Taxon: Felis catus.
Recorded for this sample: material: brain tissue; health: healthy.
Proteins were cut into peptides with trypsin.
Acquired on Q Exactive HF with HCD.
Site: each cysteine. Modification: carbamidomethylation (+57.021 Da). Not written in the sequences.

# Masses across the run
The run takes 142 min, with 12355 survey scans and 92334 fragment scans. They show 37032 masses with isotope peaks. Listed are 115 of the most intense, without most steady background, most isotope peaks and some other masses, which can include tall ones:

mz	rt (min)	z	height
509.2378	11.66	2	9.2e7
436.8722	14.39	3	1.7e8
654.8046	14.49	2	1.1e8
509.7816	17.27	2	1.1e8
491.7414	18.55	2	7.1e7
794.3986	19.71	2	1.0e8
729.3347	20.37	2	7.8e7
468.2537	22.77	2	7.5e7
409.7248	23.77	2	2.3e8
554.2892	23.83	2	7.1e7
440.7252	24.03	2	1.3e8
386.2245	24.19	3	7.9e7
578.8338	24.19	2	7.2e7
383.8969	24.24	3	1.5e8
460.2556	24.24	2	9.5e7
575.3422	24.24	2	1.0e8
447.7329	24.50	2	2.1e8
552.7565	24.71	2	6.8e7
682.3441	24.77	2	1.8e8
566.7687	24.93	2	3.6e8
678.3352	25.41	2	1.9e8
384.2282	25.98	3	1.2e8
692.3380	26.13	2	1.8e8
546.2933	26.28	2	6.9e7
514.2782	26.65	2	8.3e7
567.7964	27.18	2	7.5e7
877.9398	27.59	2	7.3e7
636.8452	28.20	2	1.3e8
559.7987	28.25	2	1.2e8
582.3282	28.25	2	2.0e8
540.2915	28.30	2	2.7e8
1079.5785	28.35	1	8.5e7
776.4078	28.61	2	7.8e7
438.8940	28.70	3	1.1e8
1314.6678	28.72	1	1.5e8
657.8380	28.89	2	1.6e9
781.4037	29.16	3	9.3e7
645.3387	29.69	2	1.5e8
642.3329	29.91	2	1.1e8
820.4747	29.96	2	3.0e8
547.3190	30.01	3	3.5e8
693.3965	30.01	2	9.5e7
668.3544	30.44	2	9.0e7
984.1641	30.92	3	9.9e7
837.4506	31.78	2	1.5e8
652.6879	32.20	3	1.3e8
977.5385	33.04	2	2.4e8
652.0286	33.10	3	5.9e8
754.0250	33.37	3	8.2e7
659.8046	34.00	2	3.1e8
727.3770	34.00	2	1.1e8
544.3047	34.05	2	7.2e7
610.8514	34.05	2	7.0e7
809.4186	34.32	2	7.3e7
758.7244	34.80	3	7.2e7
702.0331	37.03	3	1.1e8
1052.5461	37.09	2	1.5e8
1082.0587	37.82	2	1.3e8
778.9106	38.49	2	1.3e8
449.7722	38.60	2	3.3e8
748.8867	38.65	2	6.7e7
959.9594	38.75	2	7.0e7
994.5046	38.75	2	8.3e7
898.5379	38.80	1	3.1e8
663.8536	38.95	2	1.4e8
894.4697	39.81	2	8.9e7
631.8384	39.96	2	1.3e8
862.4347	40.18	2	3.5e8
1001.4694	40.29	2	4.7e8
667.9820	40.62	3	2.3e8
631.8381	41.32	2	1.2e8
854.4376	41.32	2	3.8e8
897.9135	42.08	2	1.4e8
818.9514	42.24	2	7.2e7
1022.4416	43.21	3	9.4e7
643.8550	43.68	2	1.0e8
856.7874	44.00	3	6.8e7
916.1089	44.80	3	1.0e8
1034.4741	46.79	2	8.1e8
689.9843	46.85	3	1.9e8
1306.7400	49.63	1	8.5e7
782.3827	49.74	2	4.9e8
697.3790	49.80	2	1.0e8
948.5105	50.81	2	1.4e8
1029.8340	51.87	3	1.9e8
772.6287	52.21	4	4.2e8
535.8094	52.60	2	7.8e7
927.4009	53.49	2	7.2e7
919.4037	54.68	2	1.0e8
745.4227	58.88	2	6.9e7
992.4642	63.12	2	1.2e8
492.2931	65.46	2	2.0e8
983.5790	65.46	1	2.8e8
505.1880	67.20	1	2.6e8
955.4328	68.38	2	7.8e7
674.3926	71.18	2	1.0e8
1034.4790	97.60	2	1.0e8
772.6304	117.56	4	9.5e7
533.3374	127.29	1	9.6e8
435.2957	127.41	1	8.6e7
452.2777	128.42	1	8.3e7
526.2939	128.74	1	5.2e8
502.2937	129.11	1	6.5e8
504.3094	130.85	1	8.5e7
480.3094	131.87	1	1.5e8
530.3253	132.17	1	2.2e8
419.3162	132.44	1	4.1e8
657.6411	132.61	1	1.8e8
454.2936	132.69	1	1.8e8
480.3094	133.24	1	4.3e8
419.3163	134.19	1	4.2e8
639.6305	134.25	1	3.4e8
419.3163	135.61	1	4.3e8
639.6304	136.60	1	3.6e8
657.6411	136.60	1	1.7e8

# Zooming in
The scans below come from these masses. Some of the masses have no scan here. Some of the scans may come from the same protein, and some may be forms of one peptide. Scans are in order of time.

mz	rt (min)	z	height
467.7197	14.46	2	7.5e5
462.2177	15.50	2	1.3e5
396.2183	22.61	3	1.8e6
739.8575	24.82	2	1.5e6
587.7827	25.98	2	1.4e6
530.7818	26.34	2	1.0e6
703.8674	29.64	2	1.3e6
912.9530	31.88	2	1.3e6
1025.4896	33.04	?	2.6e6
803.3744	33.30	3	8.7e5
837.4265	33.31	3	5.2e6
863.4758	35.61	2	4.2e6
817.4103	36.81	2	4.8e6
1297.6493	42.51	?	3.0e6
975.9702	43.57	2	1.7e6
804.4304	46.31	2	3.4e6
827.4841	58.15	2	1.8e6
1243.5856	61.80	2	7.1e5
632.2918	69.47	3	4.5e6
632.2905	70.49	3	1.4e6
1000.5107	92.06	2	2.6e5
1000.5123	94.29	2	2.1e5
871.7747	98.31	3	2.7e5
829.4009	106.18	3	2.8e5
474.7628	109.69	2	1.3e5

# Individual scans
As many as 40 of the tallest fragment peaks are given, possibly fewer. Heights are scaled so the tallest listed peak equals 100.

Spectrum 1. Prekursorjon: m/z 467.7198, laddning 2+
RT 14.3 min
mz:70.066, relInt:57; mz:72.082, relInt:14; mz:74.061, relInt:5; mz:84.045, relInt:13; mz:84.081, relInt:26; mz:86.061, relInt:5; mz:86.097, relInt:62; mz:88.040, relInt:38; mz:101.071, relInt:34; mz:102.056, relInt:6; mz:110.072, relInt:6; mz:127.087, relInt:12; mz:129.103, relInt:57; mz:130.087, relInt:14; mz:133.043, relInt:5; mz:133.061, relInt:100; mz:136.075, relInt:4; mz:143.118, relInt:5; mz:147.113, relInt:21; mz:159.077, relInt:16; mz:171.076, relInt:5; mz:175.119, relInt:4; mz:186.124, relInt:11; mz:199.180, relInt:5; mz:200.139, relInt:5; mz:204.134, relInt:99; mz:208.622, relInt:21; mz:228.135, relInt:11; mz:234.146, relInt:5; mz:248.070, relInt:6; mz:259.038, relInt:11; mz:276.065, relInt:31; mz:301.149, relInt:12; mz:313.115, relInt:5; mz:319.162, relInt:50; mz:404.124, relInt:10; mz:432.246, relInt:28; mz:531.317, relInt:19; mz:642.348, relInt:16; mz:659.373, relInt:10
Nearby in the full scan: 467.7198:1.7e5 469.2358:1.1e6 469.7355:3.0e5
Possible peptides:
1) DCQVIDGK: high
Source protein: Tubulin polymerization promoting protein (TPPP, A0ABI7VPM0)
Fragment ions: 72.08 is V immonium, 84.05 is Q-17 immonium, 84.08 is K-17 immonium, 86.10 is L/I immonium, 88.04 is a1, 101.07 is Q immonium, 129.10 is y1-18, 130.09 is y1-17, 133.04 is C(cam) immonium, 147.11 is y1, 186.12 is y2-18, 200.14 is internal QV-28, 204.13 is y2, 228.14 is internal QV, 248.07 is a2, 276.07 is b2, 301.15 is y3-18, 319.16 is y3, 404.12 is b3, 432.25 is y4, 531.32 is y5, 642.35 is y6-17, 659.37 is y6

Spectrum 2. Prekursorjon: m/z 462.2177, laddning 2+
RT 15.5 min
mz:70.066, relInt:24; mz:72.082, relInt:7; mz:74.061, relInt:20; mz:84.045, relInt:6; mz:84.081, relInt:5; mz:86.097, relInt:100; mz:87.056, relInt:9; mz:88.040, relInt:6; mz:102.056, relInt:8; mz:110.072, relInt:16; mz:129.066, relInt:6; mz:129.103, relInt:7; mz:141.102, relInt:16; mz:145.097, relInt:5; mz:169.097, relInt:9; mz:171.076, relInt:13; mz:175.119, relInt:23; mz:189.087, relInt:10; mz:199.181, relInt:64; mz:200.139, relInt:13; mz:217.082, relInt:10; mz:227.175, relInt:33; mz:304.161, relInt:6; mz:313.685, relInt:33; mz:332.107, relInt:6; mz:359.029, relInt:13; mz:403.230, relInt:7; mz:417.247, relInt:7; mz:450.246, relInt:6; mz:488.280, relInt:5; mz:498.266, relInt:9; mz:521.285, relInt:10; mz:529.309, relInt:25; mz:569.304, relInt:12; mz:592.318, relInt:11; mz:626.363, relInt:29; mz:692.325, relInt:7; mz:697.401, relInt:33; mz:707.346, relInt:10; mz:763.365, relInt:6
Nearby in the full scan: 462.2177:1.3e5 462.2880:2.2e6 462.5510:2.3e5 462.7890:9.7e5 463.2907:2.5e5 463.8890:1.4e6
Possible peptides:
1) TDDAAFQR: high
Source protein: Protein S100 (S100A4, A0ABI7WR36)
Fragment ions: 74.06 is a1, 84.05 is Q-17 immonium, 88.04 is D immonium, 175.12 is y1, 189.09 is a2, 217.08 is b2, 332.11 is b3, 450.25 is y3, 521.29 is y4, 592.32 is y5, 707.35 is y6

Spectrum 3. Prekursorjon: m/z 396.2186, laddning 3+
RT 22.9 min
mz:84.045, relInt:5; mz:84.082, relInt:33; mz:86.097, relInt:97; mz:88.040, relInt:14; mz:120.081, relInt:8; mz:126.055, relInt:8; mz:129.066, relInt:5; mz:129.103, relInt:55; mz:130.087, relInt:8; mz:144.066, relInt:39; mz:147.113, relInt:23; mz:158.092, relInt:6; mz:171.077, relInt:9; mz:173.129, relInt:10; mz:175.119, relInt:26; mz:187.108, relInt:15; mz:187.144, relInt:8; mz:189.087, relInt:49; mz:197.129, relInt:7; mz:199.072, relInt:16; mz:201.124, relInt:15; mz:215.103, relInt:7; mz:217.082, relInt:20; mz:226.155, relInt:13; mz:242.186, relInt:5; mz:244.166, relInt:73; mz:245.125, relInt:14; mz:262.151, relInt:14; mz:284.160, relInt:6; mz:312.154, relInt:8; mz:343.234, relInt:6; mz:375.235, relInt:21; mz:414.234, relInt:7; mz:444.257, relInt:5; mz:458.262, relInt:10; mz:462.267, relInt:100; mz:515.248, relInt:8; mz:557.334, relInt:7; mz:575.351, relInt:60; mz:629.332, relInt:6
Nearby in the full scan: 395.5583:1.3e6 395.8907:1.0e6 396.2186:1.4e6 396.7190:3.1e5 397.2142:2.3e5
Possible peptides:
1) SSPKIDRDLR: low
Source protein: procollagen-proline 3-dioxygenase (P3H2, A0ABI7Y524), if the peptide is right
Fragment ions: 84.08 is K-17 immonium, 86.10 is L/I immonium, 88.04 is D immonium, 158.09 is y1-17, 175.12 is y1

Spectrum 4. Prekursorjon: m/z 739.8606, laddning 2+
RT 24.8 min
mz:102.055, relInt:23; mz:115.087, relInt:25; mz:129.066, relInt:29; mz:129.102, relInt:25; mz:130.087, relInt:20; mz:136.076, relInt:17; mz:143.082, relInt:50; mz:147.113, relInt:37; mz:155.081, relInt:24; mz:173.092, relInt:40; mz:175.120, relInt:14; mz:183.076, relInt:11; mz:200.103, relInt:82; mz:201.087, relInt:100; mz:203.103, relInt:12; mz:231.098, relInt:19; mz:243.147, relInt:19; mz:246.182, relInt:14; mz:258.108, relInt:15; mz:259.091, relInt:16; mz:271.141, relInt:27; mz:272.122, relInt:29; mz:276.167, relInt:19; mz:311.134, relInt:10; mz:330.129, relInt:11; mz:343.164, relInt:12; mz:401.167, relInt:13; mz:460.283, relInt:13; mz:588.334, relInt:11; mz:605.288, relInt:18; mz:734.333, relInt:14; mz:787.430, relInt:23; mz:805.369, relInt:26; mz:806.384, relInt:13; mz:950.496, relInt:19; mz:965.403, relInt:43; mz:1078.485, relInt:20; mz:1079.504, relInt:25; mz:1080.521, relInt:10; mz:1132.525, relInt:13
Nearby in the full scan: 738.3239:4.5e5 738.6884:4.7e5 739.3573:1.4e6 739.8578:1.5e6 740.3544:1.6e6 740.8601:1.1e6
Possible peptides:
1) AGM(ox)STEQAQGLLEK: low
2) AQEGGGSEVFQELK: very low
Source protein: DSBA-like thioredoxin domain-containing protein (GSTK1, A0ABI7Y9V5), if the peptide is right
Fragment ions (top candidate): 102.06 is E immonium, 129.07 is b2, 129.10 is y1-18, 130.09 is y1-17, 147.11 is y1

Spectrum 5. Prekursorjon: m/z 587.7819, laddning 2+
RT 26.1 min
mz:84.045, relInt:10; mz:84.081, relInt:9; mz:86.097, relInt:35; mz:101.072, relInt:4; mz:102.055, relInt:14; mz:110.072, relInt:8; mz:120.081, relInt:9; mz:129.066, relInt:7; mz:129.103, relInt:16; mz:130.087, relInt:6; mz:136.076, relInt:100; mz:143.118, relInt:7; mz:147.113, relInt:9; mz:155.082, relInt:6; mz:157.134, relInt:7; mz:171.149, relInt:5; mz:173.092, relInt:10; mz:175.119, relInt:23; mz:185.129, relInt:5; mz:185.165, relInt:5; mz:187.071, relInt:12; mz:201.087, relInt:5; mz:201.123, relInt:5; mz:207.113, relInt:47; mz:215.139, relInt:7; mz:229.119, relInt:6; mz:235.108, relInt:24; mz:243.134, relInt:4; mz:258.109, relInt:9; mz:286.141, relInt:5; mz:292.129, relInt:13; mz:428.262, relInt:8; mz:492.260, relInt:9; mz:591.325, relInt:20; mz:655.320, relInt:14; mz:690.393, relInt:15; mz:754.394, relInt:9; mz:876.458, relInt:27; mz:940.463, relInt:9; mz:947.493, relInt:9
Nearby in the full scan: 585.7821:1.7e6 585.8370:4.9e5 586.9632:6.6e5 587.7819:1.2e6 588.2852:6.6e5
Possible peptides:
1) YAGEVYGM(ox)IR: high
Source protein: 1-phosphatidylinositol 4-kinase (PI4KA, A0ABI8ADM1)
Fragment ions: 84.05 is E-18 immonium, 86.10 is L/I immonium, 101.07 is internal AG-28, 102.06 is E immonium, 129.07 is internal AG, 136.08 is Y immonium, 175.12 is y1, 187.07 is internal GE, 201.12 is internal EV-28, 207.11 is a2, 229.12 is internal EV, 235.11 is b2, 258.11 is internal AGE, 286.14 is internal GEV, 292.13 is b3, 428.26 is y4-64, 492.26 is y4, 591.33 is y5-64, 655.32 is y5, 690.39 is y6-64, 754.39 is y6, 876.46 is y8-64, 940.46 is y8, 947.49 is y9-64

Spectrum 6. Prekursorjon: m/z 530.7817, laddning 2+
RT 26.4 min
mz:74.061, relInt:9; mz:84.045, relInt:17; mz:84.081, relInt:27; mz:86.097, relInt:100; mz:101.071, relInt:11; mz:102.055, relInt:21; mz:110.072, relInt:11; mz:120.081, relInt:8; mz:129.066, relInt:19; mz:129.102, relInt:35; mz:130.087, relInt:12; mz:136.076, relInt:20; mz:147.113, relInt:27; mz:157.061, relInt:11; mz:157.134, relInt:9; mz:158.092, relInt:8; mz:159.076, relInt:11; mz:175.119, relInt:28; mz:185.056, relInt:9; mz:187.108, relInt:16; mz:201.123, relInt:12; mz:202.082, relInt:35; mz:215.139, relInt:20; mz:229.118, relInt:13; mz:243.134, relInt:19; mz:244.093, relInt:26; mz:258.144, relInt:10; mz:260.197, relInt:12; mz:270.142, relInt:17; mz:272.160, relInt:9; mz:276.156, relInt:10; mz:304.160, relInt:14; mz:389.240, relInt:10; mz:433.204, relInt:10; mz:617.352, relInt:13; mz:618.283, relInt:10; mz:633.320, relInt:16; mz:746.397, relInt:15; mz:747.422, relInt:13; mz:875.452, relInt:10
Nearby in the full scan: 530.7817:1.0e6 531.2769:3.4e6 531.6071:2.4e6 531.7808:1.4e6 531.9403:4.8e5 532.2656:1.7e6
Possible peptides:
1) SNLEVEIEK: high
Source protein: CD2 associated protein (CD2AP, A0ABI7XTI8)
Fragment ions: 84.05 is E-18 immonium, 84.08 is K-17 immonium, 86.10 is L/I immonium, 102.06 is E immonium, 129.10 is y1-18, 130.09 is y1-17, 147.11 is y1, 185.06 is b2-17, 202.08 is b2, 258.14 is y2-18, 276.16 is y2, 389.24 is y3, 617.35 is y5, 746.40 is y6

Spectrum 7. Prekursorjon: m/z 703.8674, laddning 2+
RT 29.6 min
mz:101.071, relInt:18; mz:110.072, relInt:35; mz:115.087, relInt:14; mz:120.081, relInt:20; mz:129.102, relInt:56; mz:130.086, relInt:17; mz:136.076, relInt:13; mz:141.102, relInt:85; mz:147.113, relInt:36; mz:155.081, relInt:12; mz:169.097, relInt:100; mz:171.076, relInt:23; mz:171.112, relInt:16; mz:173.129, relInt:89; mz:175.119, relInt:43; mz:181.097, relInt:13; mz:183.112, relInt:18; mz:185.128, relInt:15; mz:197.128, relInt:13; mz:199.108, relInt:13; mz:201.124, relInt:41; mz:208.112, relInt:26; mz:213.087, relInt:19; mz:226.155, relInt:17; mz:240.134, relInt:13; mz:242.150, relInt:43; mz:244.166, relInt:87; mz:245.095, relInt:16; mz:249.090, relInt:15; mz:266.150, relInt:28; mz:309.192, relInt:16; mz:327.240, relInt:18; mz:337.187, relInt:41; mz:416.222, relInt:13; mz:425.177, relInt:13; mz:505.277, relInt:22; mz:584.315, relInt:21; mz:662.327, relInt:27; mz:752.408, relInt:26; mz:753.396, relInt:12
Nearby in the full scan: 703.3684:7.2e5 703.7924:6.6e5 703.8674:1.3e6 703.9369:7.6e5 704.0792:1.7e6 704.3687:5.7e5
Possible peptides:
1) LAGLITSM(ox)ETVGAK: low
2) SIM(ox)TEQLETIPK via the M+1 peak: very low
Source protein: Exocyst complex component 7 (EXOC7, A0ABI7XY91), if the peptide is right
Fragment ions (top candidate): 129.10 is y1-18, 130.09 is y1-17, 147.11 is y1, 185.13 is b2, 201.12 is y2-17, 242.15 is b3

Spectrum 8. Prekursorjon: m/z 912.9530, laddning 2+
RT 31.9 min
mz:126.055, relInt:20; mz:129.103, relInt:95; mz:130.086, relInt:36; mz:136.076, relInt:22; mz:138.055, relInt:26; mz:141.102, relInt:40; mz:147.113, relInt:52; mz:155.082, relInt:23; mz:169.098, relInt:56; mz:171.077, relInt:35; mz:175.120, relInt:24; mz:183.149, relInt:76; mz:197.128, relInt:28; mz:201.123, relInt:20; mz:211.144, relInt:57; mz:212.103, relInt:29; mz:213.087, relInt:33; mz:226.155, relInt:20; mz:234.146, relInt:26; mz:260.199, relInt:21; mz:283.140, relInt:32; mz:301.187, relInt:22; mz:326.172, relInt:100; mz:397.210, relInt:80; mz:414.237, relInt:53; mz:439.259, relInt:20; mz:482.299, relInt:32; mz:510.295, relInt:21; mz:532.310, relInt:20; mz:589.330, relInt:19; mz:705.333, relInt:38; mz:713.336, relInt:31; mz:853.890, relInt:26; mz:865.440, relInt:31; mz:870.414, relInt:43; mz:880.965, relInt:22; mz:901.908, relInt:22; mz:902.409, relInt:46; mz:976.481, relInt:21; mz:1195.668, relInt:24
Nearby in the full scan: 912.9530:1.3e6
Possible peptides:
1) ITENM(ox)NLQFENQLSK: fairly high
Source protein: SAP domain-containing protein (CCAR1, A0ABI7XTY3)
Fragment ions: 129.10 is y1-18, 130.09 is y1-17, 147.11 is y1, 197.13 is b2-18, 234.15 is y2, 326.17 is b3-18, 589.33 is y5, 865.44 is y7, 976.48 is y8-17

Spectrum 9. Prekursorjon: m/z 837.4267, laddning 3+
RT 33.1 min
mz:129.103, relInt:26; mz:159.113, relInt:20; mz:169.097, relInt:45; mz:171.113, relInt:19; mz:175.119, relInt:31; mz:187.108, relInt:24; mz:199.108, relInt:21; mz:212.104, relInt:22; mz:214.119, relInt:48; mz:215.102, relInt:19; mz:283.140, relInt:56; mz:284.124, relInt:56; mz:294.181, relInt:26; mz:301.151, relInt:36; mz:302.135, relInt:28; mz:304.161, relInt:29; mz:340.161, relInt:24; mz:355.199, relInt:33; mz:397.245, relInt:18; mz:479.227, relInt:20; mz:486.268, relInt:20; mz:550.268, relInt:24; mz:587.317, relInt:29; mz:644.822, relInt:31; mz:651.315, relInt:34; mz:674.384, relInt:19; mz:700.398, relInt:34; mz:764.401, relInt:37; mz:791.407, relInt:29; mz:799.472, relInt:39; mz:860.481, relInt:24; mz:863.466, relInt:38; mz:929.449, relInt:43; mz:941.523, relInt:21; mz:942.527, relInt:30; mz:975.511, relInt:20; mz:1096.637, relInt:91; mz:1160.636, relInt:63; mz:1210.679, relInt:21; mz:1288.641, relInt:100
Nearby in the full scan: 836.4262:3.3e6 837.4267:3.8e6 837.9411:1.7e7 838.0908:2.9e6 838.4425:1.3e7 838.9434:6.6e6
Possible peptides:
1) IPNQFQSNPPVPTDDSVKIEER: fairly high
Source protein: Heme-binding protein 1 (HEBP1, A0ABI7ZAY5)
Fragment ions: 175.12 is y1, 284.12 is internal DSV-18, 294.18 is internal PPV, 302.14 is internal DSV, 304.16 is y2, 340.16 is internal PNQ, 644.82 is y11^2+, 674.38 is y5, 791.41 is y14^2+, 860.48 is y7, 929.45 is b8, 975.51 is y8, 1288.64 is y11

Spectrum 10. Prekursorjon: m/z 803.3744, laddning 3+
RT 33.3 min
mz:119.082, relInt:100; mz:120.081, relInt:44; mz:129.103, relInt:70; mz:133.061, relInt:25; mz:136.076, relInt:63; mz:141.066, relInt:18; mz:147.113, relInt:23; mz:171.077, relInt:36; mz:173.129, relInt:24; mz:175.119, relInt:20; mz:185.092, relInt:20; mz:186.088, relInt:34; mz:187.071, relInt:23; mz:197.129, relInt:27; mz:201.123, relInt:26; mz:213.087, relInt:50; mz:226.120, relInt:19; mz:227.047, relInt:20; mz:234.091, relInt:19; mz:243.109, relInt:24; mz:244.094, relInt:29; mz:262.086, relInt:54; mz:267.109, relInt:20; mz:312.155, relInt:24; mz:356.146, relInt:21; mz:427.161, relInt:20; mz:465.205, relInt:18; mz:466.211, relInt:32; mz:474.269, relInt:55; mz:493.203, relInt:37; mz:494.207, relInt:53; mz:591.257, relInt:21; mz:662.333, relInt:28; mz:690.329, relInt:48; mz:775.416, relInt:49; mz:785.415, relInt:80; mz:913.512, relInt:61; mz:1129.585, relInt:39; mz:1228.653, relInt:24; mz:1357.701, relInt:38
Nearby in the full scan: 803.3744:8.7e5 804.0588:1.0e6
Possible peptides:
1) TCEGGQFATVEVTDKPVDEGLR: fairly high
Source protein: Heme-binding protein 1 (HEBP1, A0ABI7ZAY5)
Fragment ions: 120.08 is F immonium, 175.12 is y1, 234.09 is a2, 243.11 is internal GGQ, 244.09 is internal EGG, 262.09 is b2, 312.16 is internal PVD, 474.27 is y4, 785.42 is y7, 913.51 is y8, 1129.59 is y10, 1228.65 is y11, 1357.70 is y12

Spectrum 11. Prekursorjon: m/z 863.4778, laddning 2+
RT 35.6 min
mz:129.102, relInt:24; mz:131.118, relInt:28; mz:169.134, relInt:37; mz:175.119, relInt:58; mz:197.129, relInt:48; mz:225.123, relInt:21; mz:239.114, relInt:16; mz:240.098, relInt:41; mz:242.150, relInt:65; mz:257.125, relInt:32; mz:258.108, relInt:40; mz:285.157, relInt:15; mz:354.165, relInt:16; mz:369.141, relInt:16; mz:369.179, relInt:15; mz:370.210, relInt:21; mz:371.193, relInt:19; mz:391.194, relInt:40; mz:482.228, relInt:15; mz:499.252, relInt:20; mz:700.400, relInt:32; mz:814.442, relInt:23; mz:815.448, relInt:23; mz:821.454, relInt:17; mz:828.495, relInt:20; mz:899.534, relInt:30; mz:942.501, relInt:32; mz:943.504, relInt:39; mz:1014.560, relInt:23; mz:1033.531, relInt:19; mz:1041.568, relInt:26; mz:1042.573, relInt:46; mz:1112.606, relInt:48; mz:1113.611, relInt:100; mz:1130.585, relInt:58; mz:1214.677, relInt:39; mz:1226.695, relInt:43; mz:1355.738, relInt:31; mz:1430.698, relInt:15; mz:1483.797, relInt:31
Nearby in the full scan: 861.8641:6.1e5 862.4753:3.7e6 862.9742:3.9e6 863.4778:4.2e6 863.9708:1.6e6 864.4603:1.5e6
Possible peptides:
1) GVQQVTVDAPVSSVALR: fairly high
Source protein: Regucalcin (RGN, A0ABI7W8U4)
Fragment ions: 129.10 is a2, 175.12 is y1, 285.16 is b3, 371.19 is internal PVSS, 828.50 is y8, 899.53 is y9, 1014.56 is y10, 1214.68 is y12
Another precursor seems to contribute: VPVGDQPPDIEYQIR, charge 2, m/z 863.45; its peaks: 197.13 is b2, 821.45 is y6, 1033.53 is y8, 1130.59 is y9, 1430.70 is y12

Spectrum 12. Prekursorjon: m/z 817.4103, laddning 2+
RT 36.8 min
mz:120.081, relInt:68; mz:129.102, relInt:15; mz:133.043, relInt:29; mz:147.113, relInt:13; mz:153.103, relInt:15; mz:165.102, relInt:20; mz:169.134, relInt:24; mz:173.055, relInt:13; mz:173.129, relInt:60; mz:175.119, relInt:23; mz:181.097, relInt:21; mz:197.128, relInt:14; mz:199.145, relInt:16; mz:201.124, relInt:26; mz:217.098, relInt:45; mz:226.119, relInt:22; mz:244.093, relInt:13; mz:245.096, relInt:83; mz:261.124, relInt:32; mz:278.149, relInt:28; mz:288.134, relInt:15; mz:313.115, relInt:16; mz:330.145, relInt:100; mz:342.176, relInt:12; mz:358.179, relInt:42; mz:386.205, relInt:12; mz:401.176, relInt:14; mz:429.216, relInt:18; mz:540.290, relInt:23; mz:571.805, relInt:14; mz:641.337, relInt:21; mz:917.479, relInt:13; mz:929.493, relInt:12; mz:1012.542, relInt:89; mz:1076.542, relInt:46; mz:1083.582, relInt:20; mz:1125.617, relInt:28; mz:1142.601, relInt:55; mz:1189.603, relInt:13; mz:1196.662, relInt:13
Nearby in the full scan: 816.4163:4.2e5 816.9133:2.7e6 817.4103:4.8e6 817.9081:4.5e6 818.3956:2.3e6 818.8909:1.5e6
Possible peptides:
1) (ac)-AFCAPGAYLTHQQK: fairly high
Source protein: NADH dehydrogenase [ubiquinone] 1 beta subcomplex subunit 9 (NDUFB9, A0ABI7YNV7)
Fragment ions: 120.08 is F immonium, 129.10 is y1-18, 133.04 is C(cam) immonium, 147.11 is y1, 226.12 is internal APG, 261.12 is b2, 386.21 is y3-17, 540.29 is y4, 571.81 is y10^2+, 641.34 is y5, 917.48 is y7, 1142.60 is y10

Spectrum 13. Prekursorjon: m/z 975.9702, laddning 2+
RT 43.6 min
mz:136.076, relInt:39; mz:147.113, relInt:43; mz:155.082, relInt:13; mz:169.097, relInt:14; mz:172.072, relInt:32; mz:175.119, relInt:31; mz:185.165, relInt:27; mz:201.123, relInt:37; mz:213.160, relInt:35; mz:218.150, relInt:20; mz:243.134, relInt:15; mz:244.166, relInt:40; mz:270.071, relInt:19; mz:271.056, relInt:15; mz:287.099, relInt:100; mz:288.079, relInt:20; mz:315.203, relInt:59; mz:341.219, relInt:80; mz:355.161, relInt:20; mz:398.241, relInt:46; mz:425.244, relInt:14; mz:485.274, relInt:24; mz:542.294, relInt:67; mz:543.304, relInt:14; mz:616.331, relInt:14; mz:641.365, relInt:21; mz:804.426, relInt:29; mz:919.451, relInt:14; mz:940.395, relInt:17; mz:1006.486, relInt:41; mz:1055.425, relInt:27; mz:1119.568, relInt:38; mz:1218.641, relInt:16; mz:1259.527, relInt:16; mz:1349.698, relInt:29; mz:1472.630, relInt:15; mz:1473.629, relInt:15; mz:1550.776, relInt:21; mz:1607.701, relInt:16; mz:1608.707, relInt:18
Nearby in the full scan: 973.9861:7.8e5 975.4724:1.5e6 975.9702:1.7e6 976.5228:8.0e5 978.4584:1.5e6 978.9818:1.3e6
Possible peptides:
1) LSSSQGTIETSLQDIESR: very low
2) M(ox)EIYRPHKATAEEMTK: very low
Source protein: Protein kinase domain-containing protein (TBK1, A0ABI7XTK8), if the peptide is right
Fragment ions (top candidate): 175.12 is y1, 201.12 is b2, 919.45 is y17^2+

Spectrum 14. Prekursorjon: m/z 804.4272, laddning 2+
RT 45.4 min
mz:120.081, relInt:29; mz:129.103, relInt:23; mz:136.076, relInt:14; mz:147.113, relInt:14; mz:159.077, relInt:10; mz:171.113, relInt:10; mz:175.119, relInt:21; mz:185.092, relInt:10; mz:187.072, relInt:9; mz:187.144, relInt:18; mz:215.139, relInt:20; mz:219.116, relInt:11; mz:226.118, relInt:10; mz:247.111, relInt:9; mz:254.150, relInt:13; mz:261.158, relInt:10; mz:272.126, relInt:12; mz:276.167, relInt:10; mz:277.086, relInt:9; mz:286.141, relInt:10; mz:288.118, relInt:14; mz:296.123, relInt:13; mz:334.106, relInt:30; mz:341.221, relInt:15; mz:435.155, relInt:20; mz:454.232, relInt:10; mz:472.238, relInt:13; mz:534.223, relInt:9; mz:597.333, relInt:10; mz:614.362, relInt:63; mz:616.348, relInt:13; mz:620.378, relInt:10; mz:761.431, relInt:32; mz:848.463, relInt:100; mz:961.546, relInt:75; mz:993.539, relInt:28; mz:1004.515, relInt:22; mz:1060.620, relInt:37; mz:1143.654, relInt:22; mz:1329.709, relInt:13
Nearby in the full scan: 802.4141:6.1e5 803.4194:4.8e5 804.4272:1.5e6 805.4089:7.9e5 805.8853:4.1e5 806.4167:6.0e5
Possible peptides:
1) ITGEM(ox)VLSFPAGITR: high
Source protein: SH3-containing GRB2-like protein 3-interacting protein 1 (SGIP1, A0ABI7Z037)
Fragment ions: 120.08 is F immonium, 159.08 is internal TG, 171.11 is internal GI, 175.12 is y1, 187.07 is internal GE, 187.14 is a2, 215.14 is b2, 219.12 is internal M(ox)V-28, 226.12 is internal PAG, 247.11 is internal M(ox)V, 254.15 is b3-18, 276.17 is y2, 277.09 is internal EM(ox), 288.12 is internal TGE, 334.11 is internal GEM(ox), 435.16 is internal TGEM(ox), 597.33 is y6-17, 614.36 is y6, 761.43 is y7, 848.46 is y8, 961.55 is y9, 1060.62 is y10, 1143.65 is y11-64, 1329.71 is y13-64

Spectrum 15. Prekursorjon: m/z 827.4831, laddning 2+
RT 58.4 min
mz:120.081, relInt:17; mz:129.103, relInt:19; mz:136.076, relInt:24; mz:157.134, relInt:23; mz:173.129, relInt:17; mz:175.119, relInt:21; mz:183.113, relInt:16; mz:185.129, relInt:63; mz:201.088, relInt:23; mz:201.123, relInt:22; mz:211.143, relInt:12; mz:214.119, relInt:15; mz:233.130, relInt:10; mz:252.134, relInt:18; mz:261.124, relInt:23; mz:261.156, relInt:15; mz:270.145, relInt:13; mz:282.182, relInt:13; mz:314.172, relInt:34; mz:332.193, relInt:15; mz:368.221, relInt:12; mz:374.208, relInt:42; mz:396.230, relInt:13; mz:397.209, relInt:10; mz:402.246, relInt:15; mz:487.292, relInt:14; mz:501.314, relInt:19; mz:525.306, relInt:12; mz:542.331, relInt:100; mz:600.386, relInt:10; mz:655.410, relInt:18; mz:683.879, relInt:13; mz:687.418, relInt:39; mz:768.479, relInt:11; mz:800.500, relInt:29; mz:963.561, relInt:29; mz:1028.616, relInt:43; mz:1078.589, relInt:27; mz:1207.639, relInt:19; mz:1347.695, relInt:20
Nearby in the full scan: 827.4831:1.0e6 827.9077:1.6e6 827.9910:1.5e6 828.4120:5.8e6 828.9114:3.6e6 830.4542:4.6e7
Possible peptides:
1) IAEVGGVPYLLPLANK: fairly high
Source protein: Chromosome 11 open reading frame 54 (CD1H11orf54, A0ABI7XIT2)
Fragment ions: 129.10 is y1-18, 136.08 is Y immonium, 157.13 is a2, 185.13 is b2, 214.12 is internal VGG, 261.16 is y2, 282.18 is internal PLA, 314.17 is b3, 332.19 is y3, 374.21 is internal PYL, 487.29 is internal PYLL, 525.31 is y5-17, 542.33 is y5, 655.41 is y6, 1028.62 is y9

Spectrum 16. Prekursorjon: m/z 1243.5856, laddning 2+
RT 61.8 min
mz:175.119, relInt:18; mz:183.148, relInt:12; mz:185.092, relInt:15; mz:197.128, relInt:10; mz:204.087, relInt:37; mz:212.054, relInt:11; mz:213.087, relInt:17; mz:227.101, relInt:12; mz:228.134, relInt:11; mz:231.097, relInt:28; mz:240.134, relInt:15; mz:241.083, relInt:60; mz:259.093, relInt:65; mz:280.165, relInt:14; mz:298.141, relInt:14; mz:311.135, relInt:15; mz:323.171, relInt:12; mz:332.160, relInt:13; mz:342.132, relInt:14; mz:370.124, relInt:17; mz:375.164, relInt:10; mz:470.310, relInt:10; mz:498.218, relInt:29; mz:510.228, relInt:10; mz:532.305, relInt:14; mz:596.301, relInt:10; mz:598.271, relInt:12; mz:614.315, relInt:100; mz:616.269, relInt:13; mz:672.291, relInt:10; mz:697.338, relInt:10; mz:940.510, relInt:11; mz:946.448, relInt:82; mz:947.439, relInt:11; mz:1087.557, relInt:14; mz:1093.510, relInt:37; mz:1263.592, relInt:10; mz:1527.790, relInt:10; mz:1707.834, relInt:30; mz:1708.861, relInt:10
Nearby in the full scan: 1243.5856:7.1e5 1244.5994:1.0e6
Possible peptides:
1) GIGM(ox)GM(ox)TVPISFAVFPSDDGSLQK: fairly high
Source protein: Heme-binding protein 1 (HEBP1, A0ABI7ZAY5)
Fragment ions: 228.13 is b3, 332.16 is internal FPS, 375.16 is b4, 532.31 is y5, 616.27 is b7-64, 697.34 is y13-17^2+, 946.45 is y9, 1093.51 is y10, 1263.59 is y12, 1707.83 is y16

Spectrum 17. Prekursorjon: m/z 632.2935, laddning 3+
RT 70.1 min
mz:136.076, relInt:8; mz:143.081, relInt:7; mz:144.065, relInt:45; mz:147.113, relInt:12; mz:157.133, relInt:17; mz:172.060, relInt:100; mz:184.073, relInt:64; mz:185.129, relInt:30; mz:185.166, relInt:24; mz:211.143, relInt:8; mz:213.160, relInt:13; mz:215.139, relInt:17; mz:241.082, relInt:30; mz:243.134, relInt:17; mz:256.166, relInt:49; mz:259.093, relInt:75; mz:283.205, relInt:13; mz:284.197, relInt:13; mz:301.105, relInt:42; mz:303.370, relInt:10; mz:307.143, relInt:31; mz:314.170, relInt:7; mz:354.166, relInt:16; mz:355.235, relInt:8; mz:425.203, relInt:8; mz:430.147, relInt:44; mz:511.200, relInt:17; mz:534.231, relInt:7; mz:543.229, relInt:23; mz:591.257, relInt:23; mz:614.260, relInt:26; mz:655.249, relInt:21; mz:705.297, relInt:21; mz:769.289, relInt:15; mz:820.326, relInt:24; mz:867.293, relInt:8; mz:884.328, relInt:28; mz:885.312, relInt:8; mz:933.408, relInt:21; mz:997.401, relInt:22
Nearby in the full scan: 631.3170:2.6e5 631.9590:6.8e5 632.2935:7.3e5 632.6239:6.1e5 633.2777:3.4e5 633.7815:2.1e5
Possible peptides: unidentified

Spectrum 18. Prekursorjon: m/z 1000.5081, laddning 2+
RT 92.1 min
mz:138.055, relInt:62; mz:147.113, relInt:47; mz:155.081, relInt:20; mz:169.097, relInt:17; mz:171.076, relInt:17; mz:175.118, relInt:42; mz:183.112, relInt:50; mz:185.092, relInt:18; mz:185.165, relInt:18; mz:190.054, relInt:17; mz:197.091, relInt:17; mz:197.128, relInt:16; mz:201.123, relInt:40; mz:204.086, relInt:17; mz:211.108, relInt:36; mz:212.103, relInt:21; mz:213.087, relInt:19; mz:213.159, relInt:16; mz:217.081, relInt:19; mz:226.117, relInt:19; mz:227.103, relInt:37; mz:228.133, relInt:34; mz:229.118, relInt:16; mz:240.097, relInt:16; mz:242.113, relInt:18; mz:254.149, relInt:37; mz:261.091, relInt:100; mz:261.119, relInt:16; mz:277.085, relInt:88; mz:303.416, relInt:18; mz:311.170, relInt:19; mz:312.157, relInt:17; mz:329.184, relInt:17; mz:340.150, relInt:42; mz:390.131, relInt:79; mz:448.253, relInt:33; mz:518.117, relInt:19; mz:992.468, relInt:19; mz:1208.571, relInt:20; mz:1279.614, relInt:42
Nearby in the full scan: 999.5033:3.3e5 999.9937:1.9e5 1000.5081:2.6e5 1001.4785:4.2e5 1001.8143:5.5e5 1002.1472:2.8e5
Possible peptides:
1) (pyro)-QVETEEAGVVTTAAASVNLK: low
2) DYAVGAPGAAGTSRGPSRGPR: very low
Source protein: PC4 and SFRS1-interacting protein (PSIP1, Q66T72), if the peptide is right
Fragment ions (top candidate): 147.11 is y1, 183.11 is a2, 211.11 is b2, 312.16 is a3, 340.15 is b3

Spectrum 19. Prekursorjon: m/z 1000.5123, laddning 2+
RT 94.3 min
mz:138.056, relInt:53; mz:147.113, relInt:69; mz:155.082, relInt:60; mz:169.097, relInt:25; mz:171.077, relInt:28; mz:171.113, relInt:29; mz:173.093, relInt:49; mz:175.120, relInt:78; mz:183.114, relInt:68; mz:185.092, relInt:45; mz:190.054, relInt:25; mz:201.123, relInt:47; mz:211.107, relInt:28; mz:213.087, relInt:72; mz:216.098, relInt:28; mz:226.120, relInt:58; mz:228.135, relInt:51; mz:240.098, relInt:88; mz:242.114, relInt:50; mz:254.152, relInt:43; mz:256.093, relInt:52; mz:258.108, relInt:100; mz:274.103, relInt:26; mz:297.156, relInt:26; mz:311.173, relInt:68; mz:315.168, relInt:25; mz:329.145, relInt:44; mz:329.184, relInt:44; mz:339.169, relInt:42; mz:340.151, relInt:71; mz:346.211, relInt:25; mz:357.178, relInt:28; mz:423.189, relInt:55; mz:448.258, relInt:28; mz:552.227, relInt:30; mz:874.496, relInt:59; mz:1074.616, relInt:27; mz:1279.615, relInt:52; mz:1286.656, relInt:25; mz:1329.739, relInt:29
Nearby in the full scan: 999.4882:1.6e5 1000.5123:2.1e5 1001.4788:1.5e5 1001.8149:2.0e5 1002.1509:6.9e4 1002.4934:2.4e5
Possible peptides:
1) (pyro)-QVETEEAGVVTTAAASVNLK: medium
2) GGLESGSGAAASEALPVGSRAR: very low
Source protein: PC4 and SFRS1-interacting protein (PSIP1, Q66T72), if the peptide is right
Fragment ions (top candidate): 147.11 is y1, 183.11 is a2, 211.11 is b2, 228.14 is internal AGV, 240.10 is internal EAG-18, 258.11 is internal EAG, 315.17 is internal TAAA, 329.18 is internal AASV, 340.15 is b3, 357.18 is internal EAGV, 423.19 is b4-18, 552.23 is b5-18, 874.50 is y9, 1074.62 is y11

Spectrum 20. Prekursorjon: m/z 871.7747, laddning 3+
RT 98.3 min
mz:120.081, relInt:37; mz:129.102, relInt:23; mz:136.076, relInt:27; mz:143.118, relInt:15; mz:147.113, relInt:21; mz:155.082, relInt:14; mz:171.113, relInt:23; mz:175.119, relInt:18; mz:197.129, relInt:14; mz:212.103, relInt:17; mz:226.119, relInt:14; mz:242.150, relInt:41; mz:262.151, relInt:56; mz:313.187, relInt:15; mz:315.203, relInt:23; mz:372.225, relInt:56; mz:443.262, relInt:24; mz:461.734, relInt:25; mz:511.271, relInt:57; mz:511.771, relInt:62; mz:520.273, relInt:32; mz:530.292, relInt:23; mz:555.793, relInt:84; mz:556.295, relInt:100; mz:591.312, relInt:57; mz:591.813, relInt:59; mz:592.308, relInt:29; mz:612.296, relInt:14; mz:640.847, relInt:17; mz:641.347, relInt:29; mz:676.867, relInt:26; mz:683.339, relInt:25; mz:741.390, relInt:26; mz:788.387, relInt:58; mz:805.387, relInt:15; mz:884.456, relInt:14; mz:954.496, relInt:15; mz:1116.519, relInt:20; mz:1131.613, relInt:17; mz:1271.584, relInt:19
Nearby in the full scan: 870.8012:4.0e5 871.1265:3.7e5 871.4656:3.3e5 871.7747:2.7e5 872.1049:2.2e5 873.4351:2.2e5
Possible peptides:
1) (pyro)-QKEVNENFAIDLIAEQPVSGADSR: low
Source protein: NADH dehydrogenase [ubiquinone] iron-sulfur protein 6, mitochondrial (NDUFS6, A0ABI7VNU6), if the peptide is right
Fragment ions: 120.08 is F immonium, 175.12 is y1, 262.15 is y2, 788.39 is y8, 1116.52 is y11, 1271.58 is b11

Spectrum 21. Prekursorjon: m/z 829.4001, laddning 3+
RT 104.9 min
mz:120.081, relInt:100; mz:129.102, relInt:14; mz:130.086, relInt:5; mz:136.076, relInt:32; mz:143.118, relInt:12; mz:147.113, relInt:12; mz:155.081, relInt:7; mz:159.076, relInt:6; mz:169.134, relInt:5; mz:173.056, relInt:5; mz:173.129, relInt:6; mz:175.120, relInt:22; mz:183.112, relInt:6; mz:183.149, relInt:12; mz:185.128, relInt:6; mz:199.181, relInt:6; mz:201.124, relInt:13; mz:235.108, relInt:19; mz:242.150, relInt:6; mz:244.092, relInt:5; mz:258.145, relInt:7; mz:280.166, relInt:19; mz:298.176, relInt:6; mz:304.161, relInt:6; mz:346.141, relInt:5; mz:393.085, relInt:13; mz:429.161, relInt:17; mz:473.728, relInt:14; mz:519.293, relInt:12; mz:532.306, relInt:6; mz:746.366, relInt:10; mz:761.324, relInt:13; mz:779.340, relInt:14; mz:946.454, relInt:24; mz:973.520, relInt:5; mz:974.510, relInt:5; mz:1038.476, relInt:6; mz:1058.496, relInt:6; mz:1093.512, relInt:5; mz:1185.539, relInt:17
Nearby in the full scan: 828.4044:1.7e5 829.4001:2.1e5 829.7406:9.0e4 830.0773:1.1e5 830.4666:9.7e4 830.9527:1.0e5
Same neutral mass as scan 16, in a different charge state, but 43 min later. Recurring here: that scan's y5, y9 and y10.
Possible peptides:
1) GIGM(ox)GM(ox)TVPISFAVFPSDDGSLQK: low
Source protein: Heme-binding protein 1 (HEBP1, A0ABI7ZAY5), if the peptide is right
Fragment ions: 120.08 is F immonium, 129.10 is y1-18, 130.09 is y1-17, 143.12 is a2, 147.11 is y1, 173.06 is internal DG, 173.13 is internal TV-28, 183.11 is internal TV-18, 201.12 is internal TV, 235.11 is internal SF, 242.15 is internal LQ, 258.15 is y2-17, 280.17 is internal TVP-18, 298.18 is internal TVP, 473.73 is y9^2+, 532.31 is y5, 761.32 is b8-18, 779.34 is b8, 946.45 is y9, 1058.50 is b11-18, 1093.51 is y10

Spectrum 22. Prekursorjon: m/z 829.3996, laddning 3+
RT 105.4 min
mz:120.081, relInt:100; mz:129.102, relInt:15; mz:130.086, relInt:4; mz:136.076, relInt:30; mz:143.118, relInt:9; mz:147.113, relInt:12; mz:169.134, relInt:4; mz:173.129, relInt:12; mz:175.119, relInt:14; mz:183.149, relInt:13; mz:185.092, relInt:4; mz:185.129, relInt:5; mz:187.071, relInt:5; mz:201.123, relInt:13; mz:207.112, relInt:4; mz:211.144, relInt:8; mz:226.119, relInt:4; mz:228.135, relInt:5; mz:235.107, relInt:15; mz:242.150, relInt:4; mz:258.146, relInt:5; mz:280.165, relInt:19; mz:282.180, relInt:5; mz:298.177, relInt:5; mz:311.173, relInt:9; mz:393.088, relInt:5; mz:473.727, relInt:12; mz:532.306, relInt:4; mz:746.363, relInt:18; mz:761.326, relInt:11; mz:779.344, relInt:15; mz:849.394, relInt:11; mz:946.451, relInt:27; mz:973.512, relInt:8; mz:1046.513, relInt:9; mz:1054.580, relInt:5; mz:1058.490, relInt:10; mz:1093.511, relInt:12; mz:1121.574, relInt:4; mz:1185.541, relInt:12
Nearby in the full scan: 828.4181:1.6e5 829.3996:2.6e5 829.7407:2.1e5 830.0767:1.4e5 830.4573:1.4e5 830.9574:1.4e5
The same neutral mass as scan 16, at another charge, but 44 min later. Shared peaks include scan 16's b3, y5, y9 and y10.
Possible peptides:
1) GIGM(ox)GM(ox)TVPISFAVFPSDDGSLQK: fairly high
Source protein: Heme-binding protein 1 (HEBP1, A0ABI7ZAY5)
Fragment ions: 120.08 is F immonium, 129.10 is y1-18, 130.09 is y1-17, 143.12 is a2, 147.11 is y1, 173.13 is internal TV-28, 183.15 is internal PI-28, 185.09 is internal PS, 201.12 is internal TV, 207.11 is internal SF-28, 211.14 is internal PI, 228.14 is b3, 235.11 is internal SF, 242.15 is internal LQ, 258.15 is y2-17, 280.17 is internal TVP-18, 298.18 is internal TVP, 311.17 is b4-64, 473.73 is y9^2+, 532.31 is y5, 761.33 is b8-18, 779.34 is b8, 849.39 is y8, 946.45 is y9, 1058.49 is b11-18, 1093.51 is y10

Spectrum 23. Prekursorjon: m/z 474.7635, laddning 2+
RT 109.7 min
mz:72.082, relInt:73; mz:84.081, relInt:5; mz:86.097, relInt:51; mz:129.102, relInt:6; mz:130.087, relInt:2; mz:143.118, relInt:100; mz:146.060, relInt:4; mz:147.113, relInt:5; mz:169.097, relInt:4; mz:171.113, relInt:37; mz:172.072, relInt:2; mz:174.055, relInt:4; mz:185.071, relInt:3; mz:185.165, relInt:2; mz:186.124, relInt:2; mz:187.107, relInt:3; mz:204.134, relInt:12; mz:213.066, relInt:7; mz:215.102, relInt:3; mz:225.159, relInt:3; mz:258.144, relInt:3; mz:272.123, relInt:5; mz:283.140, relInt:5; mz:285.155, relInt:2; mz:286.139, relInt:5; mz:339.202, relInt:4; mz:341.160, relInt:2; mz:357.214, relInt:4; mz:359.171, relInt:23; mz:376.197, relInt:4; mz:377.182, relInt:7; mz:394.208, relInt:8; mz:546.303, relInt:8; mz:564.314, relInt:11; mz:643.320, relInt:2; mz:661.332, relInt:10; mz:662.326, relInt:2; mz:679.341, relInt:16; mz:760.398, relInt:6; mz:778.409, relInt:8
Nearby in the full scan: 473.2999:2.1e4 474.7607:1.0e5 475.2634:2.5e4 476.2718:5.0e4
Possible peptides:
1) VAVN(deam)NFGVK: medium
2) VAVN(deam)NFVGK: very low
Source protein: Myosin X (MYO10, A0ABI7YQP1), if the peptide is right
Fragment ions (top candidate): 72.08 is V immonium, 84.08 is K-17 immonium, 129.10 is y1-18, 130.09 is y1-17, 143.12 is a2, 147.11 is y1, 171.11 is b2, 187.11 is internal VN(deam)-28, 215.10 is internal VN(deam), 286.14 is internal AVN(deam), 564.31 is y5, 679.34 is y6, 778.41 is y7

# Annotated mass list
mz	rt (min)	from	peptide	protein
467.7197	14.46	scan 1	DCQVIDGK	TPPP
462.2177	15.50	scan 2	TDDAAFQR	S100A4
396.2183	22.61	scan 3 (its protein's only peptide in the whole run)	SSPKIDRDLR (uncertain)	P3H2, if the peptide is right (rests on one peptide)
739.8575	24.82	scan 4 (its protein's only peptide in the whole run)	AGM(ox)STEQAQGLLEK (uncertain)	GSTK1, if the peptide is right (rests on one peptide)
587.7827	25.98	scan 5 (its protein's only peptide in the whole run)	YAGEVYGM(ox)IR	PI4KA (rests on one peptide)
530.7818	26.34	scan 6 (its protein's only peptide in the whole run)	SNLEVEIEK	CD2AP (rests on one peptide)
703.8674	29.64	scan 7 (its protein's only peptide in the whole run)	LAGLITSM(ox)ETVGAK (uncertain)	EXOC7, if the peptide is right (rests on one peptide)
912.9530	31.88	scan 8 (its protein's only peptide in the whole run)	ITENM(ox)NLQFENQLSK	CCAR1 (rests on one peptide)
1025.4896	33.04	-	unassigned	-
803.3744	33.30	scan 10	TCEGGQFATVEVTDKPVDEGLR	HEBP1
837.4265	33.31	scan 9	IPNQFQSNPPVPTDDSVKIEER	HEBP1
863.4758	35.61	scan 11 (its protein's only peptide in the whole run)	GVQQVTVDAPVSSVALR	RGN (rests on one peptide)
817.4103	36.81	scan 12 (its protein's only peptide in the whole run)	(ac)-AFCAPGAYLTHQQK	NDUFB9 (rests on one peptide)
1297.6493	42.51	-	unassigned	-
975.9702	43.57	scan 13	LSSSQGTIETSLQDIESR (only a guess)	TBK1, if the peptide is right
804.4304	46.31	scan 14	ITGEM(ox)VLSFPAGITR	SGIP1
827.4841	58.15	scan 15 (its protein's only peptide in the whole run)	IAEVGGVPYLLPLANK	CD1H11orf54 (rests on one peptide)
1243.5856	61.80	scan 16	GIGM(ox)GM(ox)TVPISFAVFPSDDGSLQK	HEBP1
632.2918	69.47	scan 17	unassigned	-
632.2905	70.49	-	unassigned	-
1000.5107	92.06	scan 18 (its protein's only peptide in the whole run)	(pyro)-QVETEEAGVVTTAAASVNLK (only a guess)	PSIP1, if the peptide is right (rests on one peptide)
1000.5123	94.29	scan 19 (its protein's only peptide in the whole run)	(pyro)-QVETEEAGVVTTAAASVNLK (uncertain)	PSIP1, if the peptide is right (rests on one peptide)
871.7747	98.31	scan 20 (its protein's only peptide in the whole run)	(pyro)-QKEVNENFAIDLIAEQPVSGADSR (uncertain)	NDUFS6, if the peptide is right (rests on one peptide)
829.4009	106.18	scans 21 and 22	GIGM(ox)GM(ox)TVPISFAVFPSDDGSLQK	HEBP1
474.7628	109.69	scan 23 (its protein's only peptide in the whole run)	VAVN(deam)NFGVK (uncertain)	MYO10, if the peptide is right (rests on one peptide)

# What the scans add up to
- Scans 9, 10, 16 and 22: 3 peptides of Heme-binding protein 1 (HEBP1, A0ABI7ZAY5). These scans cover residues 35-56, 73-96 and 104-125 of its 225 residues. Scan 21 may belong here too.